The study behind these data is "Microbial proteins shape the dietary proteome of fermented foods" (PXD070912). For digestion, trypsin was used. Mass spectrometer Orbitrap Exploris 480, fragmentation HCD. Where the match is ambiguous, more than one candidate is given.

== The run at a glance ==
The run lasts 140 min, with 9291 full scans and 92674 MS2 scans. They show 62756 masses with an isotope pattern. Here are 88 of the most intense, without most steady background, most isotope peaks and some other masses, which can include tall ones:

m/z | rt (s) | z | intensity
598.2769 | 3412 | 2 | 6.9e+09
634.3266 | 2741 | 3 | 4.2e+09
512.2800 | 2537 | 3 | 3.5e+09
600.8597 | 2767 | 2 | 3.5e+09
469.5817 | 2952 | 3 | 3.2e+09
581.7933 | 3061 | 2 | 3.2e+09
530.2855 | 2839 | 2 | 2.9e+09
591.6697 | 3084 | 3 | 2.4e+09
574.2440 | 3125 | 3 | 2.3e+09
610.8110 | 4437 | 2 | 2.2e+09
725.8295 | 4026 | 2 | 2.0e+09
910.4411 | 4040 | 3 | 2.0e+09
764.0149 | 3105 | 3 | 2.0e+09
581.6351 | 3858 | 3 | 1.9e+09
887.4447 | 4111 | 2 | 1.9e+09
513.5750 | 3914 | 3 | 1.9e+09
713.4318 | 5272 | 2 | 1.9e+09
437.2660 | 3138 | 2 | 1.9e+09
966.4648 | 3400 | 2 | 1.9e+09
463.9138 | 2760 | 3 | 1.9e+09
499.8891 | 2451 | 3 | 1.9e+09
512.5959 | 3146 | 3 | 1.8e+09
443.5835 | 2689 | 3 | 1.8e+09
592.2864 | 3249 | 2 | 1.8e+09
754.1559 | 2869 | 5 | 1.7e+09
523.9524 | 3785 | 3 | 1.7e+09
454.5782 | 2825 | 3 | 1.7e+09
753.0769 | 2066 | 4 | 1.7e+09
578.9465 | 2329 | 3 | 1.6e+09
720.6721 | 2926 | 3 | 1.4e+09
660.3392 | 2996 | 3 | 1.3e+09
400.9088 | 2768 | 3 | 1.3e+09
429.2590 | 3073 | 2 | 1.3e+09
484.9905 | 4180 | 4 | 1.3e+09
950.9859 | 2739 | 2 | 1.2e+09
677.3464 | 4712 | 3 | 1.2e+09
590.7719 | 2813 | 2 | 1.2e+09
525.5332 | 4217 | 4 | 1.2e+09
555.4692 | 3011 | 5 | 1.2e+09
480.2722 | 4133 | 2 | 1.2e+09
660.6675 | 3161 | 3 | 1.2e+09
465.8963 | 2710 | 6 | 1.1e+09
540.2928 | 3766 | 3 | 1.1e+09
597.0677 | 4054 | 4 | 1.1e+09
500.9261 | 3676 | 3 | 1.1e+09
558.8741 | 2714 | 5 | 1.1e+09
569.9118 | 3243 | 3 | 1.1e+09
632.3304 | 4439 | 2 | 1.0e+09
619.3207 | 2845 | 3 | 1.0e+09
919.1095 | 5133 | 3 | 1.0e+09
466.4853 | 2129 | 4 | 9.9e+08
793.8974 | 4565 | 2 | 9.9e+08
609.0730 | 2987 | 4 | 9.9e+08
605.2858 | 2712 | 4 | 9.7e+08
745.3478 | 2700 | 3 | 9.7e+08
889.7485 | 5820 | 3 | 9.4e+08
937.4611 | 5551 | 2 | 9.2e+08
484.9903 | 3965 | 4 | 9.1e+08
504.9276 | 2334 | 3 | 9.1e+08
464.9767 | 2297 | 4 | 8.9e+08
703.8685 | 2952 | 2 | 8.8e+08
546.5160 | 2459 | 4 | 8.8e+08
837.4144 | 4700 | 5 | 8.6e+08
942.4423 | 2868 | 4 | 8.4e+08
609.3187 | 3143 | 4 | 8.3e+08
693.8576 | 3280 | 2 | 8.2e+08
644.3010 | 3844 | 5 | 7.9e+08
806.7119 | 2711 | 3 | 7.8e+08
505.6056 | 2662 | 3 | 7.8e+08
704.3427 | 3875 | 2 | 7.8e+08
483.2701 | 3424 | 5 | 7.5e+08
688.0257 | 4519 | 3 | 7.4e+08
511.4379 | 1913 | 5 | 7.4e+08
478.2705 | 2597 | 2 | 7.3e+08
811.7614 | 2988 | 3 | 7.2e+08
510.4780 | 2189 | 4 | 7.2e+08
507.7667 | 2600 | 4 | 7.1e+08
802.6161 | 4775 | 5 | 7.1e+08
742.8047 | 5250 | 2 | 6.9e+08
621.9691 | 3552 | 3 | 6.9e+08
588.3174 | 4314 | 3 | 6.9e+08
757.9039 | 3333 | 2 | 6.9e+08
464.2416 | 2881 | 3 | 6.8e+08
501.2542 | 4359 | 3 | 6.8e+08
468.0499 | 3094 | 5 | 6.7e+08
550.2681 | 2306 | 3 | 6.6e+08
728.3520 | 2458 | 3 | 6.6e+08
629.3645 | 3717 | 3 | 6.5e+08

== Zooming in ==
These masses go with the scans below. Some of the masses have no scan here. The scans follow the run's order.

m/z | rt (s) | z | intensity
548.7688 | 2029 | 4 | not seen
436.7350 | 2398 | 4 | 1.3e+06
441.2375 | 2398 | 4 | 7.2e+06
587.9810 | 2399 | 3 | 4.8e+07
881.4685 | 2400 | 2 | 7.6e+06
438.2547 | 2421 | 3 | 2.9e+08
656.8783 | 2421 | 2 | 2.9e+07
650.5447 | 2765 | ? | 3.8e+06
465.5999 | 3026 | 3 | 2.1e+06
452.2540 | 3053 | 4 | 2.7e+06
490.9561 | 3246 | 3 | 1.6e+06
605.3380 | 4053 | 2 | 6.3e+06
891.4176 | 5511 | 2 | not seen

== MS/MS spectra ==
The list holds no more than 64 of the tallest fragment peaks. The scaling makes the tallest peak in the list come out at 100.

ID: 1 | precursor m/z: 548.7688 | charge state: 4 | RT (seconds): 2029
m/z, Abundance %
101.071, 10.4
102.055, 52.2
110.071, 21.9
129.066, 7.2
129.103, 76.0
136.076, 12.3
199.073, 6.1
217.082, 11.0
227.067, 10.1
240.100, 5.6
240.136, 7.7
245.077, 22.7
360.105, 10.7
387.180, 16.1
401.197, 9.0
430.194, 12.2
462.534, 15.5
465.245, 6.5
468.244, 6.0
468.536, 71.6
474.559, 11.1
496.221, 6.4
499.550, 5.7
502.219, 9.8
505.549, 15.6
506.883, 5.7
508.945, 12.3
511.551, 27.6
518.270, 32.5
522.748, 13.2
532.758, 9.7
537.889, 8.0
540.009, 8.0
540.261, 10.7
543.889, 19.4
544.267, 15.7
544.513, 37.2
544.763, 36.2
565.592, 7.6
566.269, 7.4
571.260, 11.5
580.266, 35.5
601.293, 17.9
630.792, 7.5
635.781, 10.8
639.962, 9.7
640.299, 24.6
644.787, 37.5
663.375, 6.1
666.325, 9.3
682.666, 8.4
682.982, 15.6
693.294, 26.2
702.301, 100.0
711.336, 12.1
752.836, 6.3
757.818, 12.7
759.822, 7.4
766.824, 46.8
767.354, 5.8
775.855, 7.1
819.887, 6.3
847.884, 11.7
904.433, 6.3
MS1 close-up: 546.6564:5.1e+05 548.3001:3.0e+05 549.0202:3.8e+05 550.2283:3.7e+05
Leading candidate: KQQLGSEGYHEMGTKGGQTR
Estimated confidence: 90%
Interpreted peaks:
y5	518.27
y9²⁺	468.24
y10²⁺	532.76
y11²⁺	601.29
y11³⁺	401.20
y13²⁺	711.34
y13³⁺	474.56
y14²⁺	775.86
y16²⁺	847.88
y16³⁺	565.59
y17²⁺	904.43
b2-NH3	240.14
precursor-H2O⁴⁺	544.27
precursor-NH3⁴⁺	544.51
imm. Q	101.07
imm. E	102.06
imm. H	110.07
imm. Y	136.08
precursor-NH3⁴⁺ M+1	544.76

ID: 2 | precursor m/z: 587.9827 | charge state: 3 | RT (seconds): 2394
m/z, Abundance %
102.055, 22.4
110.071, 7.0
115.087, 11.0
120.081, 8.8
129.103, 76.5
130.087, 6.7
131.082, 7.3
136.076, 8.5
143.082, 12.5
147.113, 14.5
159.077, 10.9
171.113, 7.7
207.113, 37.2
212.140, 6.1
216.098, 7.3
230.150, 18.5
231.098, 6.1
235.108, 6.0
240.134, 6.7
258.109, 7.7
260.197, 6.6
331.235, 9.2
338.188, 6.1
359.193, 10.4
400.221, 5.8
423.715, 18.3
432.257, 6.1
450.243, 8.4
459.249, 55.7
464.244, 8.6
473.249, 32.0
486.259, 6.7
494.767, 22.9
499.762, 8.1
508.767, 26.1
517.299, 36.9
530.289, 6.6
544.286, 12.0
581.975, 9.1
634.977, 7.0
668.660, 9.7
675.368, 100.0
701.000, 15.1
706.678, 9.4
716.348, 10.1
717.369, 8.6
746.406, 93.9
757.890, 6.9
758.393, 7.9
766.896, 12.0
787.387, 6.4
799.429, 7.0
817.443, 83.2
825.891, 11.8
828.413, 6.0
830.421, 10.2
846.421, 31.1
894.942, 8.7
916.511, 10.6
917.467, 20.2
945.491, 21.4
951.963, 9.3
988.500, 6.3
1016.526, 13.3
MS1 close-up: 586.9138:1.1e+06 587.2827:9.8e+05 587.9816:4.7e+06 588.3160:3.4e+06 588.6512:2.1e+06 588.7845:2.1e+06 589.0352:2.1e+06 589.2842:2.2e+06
Leading candidate: TKEKTEEVAASAGEALK
Estimated confidence: 99%
Interpreted peaks:
y1	147.11
y2	260.20
y3	331.24
y5	517.30
y7	675.37
y7²⁺	338.19
y8	746.41
y9	817.44
y10	916.51
y15²⁺	766.90
b2	230.15
b3	359.19
b7	846.42
b7²⁺	423.72
b8	945.49
b8²⁺	473.25
b9	1016.53
b9²⁺	508.77
b10²⁺	544.29
b14²⁺	716.35
y1-H2O	129.10
y1-NH3	130.09
y9-H2O	799.43
y9-H2O²⁺	400.22
y10-NH3²⁺	450.24
y15-H2O²⁺	757.89
b2-H2O	212.14
b7-H2O	828.41
b8-H2O²⁺	464.24
b9-H2O²⁺	499.76
precursor-H2O³⁺	581.98
AA-CO internal	115.09
AS-CO internal	131.08
AA internal	143.08
AS internal	159.08
VA internal	171.11
SAG internal	216.10
TE internal	231.10
AGE internal	258.11
imm. E	102.06
y15-H2O²⁺ M+1	758.39

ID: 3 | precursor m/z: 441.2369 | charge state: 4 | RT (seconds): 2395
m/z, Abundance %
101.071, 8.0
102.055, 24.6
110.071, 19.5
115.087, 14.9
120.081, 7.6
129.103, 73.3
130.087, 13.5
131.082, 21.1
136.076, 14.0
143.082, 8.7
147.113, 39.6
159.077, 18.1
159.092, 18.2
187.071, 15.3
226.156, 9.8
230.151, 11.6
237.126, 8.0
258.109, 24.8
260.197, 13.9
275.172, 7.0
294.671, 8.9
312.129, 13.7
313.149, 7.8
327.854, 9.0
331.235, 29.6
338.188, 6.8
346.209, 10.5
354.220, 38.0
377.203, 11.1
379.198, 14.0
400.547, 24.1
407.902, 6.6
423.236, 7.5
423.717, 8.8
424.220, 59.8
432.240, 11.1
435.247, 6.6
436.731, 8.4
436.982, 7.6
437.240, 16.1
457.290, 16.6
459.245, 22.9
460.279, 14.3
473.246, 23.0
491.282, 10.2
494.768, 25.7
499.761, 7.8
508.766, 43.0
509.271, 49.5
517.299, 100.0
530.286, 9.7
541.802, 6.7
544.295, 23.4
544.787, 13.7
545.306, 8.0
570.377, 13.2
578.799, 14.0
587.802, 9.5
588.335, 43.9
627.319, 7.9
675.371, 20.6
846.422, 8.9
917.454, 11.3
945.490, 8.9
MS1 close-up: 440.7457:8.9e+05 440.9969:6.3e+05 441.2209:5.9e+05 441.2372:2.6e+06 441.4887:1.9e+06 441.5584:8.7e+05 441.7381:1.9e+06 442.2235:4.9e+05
The same neutral mass as scan 2, in a different charge state and at about the same time. Shared peaks include that scan's b8²⁺, b9²⁺, y1, y2, y3, y5, y7 and y7²⁺.
Leading candidate: TKEKTEEVAASAGEALK
Estimated confidence: 99%
Interpreted peaks:
y1	147.11
y2	260.20
y3	331.24
y4	460.28
y5	517.30
y7	675.37
y7²⁺	338.19
b2	230.15
b5	588.34
b5²⁺	294.67
b7	846.42
b7²⁺	423.72
b8	945.49
b8²⁺	473.25
b9²⁺	508.77
b11²⁺	587.80
y1-H2O	129.10
y1-NH3	130.09
b9-H2O²⁺	499.76
b11-H2O²⁺	578.80
precursor-H2O⁴⁺	436.73
precursor-NH3⁴⁺	436.98
AGE internal	258.11
imm. E	102.06
b9²⁺ M+1	509.27

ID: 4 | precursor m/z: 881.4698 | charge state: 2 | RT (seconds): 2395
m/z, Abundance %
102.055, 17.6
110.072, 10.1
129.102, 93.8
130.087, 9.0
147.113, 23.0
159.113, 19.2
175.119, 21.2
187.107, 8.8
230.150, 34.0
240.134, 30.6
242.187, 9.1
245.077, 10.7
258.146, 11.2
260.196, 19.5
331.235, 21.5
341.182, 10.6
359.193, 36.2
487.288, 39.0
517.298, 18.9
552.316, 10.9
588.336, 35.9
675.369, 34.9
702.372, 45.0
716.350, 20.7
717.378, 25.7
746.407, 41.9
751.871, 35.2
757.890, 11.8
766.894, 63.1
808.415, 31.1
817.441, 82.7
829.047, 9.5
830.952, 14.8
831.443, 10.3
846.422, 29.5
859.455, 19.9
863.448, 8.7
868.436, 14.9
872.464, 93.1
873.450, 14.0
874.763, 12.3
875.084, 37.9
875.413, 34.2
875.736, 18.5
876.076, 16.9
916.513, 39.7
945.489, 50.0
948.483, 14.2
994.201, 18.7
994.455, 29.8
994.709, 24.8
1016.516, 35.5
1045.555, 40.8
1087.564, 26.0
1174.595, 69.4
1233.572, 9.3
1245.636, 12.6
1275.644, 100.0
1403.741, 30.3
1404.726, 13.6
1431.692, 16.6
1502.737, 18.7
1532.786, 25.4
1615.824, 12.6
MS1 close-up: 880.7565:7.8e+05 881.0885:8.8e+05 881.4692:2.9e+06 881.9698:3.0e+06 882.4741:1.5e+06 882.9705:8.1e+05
Same neutral mass as scan 2, in a different charge state and at about the same time. The peaks in common include scan 2's y2, y3, y5, y7, y8, y9, y10 and y15²⁺.
Leading candidate: TKEKTEEVAASAGEALK
Estimated confidence: 99%
Interpreted peaks:
y1	147.11
y2	260.20
y3	331.24
y5	517.30
y7	675.37
y8	746.41
y9	817.44
y10	916.51
y11	1045.56
y13	1275.64
y14	1403.74
y14²⁺	702.37
y15	1532.79
y15²⁺	766.89
b2	230.15
b3	359.19
b4	487.29
b5	588.34
b6	717.38
b7	846.42
b8	945.49
b10	1087.56
b11	1174.60
b12	1245.64
b14	1431.69
b14²⁺	716.35
b15	1502.74
b15²⁺	751.87
b16	1615.82
b16²⁺	808.42
y1-H2O	129.10
y1-NH3	130.09
y2-H2O	242.19
y15-H2O²⁺	757.89
b3-H2O	341.18
precursor-H2O²⁺	872.46
KE-H2O internal	240.13
KE internal	258.15
imm. E	102.06

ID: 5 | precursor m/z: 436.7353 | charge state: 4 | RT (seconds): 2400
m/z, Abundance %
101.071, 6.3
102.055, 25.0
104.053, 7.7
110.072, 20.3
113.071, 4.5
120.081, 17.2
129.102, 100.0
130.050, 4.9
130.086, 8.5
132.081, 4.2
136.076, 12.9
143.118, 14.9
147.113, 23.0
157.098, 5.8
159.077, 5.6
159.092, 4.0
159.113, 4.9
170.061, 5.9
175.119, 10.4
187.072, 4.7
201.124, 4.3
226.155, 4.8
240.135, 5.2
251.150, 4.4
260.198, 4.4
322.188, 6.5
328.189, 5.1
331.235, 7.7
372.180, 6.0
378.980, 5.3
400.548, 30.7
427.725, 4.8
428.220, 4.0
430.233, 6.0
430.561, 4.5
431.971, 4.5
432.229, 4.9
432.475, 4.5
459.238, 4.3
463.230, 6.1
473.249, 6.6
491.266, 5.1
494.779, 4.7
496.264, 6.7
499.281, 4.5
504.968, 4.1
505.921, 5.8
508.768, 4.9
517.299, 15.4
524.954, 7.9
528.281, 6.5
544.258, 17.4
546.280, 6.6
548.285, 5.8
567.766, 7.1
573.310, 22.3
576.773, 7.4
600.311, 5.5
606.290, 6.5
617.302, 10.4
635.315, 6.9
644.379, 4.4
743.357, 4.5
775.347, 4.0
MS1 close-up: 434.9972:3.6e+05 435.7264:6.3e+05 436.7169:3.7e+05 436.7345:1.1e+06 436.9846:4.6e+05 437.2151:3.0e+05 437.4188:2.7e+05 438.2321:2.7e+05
Leading candidate: TKEKTEEVAAS[-18.0106]AGEALK
Estimated confidence: 35%
Interpreted peaks:
y1	147.11
y2	260.20
y3	331.24
y5	517.30
b8²⁺	473.25
b9²⁺	508.77
y1-H2O	129.10
y1-NH3	130.09
precursor-H2O⁴⁺	432.23
precursor-NH3⁴⁺	432.48
imm. E	102.06

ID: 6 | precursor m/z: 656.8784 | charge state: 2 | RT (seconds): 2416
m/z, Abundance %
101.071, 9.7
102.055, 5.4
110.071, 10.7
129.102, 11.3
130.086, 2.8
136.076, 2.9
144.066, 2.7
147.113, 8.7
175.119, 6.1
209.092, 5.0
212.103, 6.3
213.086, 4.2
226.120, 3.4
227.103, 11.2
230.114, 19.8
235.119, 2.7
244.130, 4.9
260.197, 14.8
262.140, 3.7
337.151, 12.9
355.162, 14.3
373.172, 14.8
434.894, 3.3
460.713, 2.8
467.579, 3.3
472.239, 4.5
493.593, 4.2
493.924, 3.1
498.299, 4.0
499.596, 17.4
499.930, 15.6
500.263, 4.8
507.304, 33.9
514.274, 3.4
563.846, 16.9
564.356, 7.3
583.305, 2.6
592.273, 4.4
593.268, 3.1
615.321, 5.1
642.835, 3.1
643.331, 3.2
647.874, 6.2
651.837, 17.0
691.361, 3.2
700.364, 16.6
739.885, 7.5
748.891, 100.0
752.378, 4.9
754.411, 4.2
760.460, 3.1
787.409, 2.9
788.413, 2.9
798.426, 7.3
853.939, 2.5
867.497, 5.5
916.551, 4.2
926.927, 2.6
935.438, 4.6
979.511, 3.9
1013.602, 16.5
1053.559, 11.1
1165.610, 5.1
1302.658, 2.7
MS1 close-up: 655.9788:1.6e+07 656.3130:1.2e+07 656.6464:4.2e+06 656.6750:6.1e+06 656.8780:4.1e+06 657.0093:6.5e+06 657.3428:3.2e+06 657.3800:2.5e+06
Leading candidate: ADLPGVKKEDLK
Estimated confidence: 99%
Interpreted peaks:
y1	147.11
y2	260.20
y6	760.46
y8	916.55
y9	1013.60
y9²⁺	507.30
y10²⁺	563.85
b10	1053.56
y1-H2O	129.10
y1-NH3	130.09
y9-H2O²⁺	498.30
precursor-H2O²⁺	647.87
KED-H2O internal	355.16
KED internal	373.17
imm. E	102.06

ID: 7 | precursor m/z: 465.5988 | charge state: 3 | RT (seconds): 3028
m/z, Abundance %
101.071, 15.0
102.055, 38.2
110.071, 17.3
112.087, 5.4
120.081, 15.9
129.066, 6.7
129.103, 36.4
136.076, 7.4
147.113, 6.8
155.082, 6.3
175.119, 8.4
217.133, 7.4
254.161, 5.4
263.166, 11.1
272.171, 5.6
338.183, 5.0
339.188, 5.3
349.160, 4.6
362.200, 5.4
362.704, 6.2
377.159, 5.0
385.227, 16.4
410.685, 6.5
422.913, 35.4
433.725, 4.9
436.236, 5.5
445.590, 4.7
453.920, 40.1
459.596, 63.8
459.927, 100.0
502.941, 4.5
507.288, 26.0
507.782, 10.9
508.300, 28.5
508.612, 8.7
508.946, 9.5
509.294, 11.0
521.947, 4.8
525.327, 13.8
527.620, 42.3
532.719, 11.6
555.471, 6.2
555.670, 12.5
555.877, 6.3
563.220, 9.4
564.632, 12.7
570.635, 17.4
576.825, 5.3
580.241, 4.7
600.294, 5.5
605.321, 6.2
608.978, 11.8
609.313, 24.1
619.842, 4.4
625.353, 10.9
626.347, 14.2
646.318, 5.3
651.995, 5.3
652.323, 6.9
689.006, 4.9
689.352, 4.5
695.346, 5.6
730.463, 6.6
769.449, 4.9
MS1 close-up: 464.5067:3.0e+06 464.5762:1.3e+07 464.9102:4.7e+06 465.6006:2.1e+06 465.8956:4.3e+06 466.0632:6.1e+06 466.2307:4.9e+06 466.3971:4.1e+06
Leading candidate: QPRPFPFPRPR
Estimated confidence: 99%
Interpreted peaks:
y1	175.12
y2	272.17
y4	525.33
y4²⁺	263.17
y6	769.45
y6²⁺	385.23
y8²⁺	507.29
y10³⁺	422.91
b5	626.35
b6²⁺	362.20
y2-H2O	254.16
y4-NH3	508.30
y9-NH3²⁺	576.83
y10-NH3²⁺	625.35
b5-NH3	609.31
a1	101.07
precursor-H2O³⁺	459.60
precursor-NH3³⁺	459.93
imm. R-NH3	112.09
imm. F	120.08

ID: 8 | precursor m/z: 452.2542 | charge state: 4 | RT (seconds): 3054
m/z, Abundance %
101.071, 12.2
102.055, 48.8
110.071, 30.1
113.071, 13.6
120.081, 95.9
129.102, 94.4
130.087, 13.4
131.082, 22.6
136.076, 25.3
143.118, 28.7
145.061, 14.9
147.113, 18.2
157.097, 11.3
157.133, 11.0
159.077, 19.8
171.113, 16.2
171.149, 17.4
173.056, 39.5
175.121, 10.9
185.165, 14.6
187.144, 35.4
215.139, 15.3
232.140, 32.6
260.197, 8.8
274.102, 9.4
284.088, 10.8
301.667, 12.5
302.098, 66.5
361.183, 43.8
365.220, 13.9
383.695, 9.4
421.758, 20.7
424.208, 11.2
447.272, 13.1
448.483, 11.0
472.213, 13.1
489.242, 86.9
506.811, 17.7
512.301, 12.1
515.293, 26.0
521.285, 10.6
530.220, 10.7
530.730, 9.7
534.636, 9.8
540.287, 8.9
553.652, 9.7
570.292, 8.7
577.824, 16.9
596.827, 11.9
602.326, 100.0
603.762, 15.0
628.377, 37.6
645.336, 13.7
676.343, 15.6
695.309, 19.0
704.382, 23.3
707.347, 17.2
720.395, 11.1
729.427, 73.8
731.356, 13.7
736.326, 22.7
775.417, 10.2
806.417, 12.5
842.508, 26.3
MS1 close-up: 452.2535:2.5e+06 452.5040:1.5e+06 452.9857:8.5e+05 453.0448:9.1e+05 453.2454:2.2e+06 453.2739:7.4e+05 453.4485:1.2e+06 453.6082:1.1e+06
Leading candidate: GTVHQN[+0.9840]GVAVITLDRPK
Estimated confidence: 85%
Other possibilities: GTVHQ[+0.9840]NGVAVITLDRPK (5%)
Interpreted peaks, assuming the first:
y1	147.11
y4	515.29
y5	628.38
y6	729.43
y6²⁺	365.22
y7	842.51
y7²⁺	421.76
y9²⁺	506.81
b2	159.08
b7	695.31
y1-H2O	129.10
y1-NH3	130.09
b9-H2O²⁺	424.21
a2	131.08
imm. Q	101.07
imm. H	110.07

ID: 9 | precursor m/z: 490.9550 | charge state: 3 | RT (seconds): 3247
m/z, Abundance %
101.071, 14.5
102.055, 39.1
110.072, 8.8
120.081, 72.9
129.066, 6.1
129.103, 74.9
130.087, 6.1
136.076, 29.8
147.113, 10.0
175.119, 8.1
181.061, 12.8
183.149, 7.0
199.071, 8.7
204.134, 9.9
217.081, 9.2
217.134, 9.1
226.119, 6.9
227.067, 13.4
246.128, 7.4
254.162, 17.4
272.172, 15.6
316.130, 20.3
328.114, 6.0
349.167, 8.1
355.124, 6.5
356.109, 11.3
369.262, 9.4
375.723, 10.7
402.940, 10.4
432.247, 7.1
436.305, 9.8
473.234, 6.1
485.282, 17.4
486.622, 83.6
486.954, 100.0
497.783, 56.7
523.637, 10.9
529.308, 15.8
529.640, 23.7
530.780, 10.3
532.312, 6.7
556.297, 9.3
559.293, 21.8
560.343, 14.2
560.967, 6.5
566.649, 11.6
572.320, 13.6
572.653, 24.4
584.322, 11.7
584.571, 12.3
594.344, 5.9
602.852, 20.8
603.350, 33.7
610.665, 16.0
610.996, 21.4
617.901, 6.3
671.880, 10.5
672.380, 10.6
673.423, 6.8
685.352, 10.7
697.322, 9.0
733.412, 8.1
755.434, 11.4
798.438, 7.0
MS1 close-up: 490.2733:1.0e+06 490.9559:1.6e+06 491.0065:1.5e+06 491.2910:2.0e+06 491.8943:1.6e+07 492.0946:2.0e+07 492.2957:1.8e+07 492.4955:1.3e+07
Leading candidate: KDVNLDLIKVEGK
Estimated confidence: 90%
Interpreted peaks:
y1	147.11
y2	204.13
y4	432.25
y5	560.34
y6	673.42
y12²⁺	671.88
b6	685.35
b7	798.44
y1-H2O	129.10
y1-NH3	130.09
b2-H2O	226.12
precursor-NH3³⁺	485.28
imm. E	102.06
y12²⁺ M+1	672.38

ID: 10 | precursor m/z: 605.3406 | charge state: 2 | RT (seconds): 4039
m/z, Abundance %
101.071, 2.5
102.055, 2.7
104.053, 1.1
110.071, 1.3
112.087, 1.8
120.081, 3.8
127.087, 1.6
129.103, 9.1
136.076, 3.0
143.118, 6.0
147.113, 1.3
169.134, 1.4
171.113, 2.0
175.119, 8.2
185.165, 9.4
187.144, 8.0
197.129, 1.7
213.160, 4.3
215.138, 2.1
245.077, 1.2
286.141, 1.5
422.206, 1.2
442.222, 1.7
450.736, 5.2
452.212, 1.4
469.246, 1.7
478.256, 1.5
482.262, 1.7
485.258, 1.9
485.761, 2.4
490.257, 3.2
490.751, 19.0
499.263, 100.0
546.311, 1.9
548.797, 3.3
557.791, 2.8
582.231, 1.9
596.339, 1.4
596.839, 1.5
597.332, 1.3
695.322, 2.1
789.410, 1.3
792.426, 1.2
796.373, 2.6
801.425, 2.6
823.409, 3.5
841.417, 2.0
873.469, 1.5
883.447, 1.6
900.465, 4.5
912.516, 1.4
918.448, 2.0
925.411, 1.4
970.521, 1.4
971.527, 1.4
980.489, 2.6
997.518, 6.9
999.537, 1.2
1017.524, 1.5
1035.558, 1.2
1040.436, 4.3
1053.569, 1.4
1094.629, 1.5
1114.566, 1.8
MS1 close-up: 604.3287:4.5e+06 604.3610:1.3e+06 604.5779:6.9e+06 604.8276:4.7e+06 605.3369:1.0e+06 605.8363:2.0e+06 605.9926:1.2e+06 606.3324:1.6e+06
Leading candidate: LVPPQESQRR
Estimated confidence: 99%
Interpreted peaks:
y1	175.12
y4	546.31
y7	900.47
y7²⁺	450.74
y8	997.52
y8²⁺	499.26
y9²⁺	548.80
b2	213.16
b9	1035.56
y7-NH3	883.45
y7-NH3²⁺	442.22
y8-NH3	980.49
y8-H2O²⁺	490.26
y8-NH3²⁺	490.75
a2	185.17
precursor-H2O²⁺	596.34
VP-CO internal	169.13
VP internal	197.13
PPQE internal	452.21
imm. Q	101.07
imm. E	102.06
imm. R-NH3	112.09
precursor-H2O²⁺ M+1	596.84

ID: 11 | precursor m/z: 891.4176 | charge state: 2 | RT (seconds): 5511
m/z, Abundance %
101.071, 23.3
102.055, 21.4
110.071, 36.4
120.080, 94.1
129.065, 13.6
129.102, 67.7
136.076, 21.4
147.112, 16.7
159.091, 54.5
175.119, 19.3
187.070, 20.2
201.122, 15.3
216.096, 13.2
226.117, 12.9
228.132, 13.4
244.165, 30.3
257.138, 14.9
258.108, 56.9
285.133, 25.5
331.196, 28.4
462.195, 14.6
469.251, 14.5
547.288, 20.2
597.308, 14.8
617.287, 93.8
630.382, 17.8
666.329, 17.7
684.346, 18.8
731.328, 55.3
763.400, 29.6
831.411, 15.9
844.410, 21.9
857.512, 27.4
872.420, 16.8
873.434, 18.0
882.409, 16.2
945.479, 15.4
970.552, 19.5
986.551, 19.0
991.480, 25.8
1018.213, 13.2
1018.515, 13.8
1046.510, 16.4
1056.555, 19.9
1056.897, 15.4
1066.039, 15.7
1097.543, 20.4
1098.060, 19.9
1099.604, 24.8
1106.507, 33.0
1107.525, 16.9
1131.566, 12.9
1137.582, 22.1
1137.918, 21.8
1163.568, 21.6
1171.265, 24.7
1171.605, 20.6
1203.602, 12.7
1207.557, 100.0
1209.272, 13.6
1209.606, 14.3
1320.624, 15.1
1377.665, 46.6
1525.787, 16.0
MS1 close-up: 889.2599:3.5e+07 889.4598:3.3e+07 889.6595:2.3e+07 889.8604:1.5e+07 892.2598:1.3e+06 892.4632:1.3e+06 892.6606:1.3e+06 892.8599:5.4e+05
Leading candidate: GEAFGITDFINPGDSNK
Estimated confidence: 99%
Interpreted peaks:
y1	147.11
y6	617.29
y7	731.33
y8	844.41
y9	991.48
y10	1106.51
y11	1207.56
y12	1320.62
y13	1377.67
b2	187.07
b3	258.11
b5	462.20
y1-H2O	129.10
precursor-H2O²⁺	882.41
imm. E	102.06
imm. F	120.08

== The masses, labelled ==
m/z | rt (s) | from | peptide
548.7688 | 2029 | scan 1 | KQQLGSEGYHEMGTKGGQTR
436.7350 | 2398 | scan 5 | TKEKTEEVAAS[-18.0106]AGEALK (only a guess)
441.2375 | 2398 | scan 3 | TKEKTEEVAASAGEALK
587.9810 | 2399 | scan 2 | TKEKTEEVAASAGEALK
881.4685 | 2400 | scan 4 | TKEKTEEVAASAGEALK
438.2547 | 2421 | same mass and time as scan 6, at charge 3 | ADLPGVKKEDLK
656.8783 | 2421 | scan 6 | ADLPGVKKEDLK
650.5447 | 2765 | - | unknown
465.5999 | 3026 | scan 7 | QPRPFPFPRPR
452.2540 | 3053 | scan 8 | GTVHQN[+0.9840]GVAVITLDRPK (site uncertain)
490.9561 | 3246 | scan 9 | KDVNLDLIKVEGK
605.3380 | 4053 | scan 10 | LVPPQESQRR
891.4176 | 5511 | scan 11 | GEAFGITDFINPGDSNK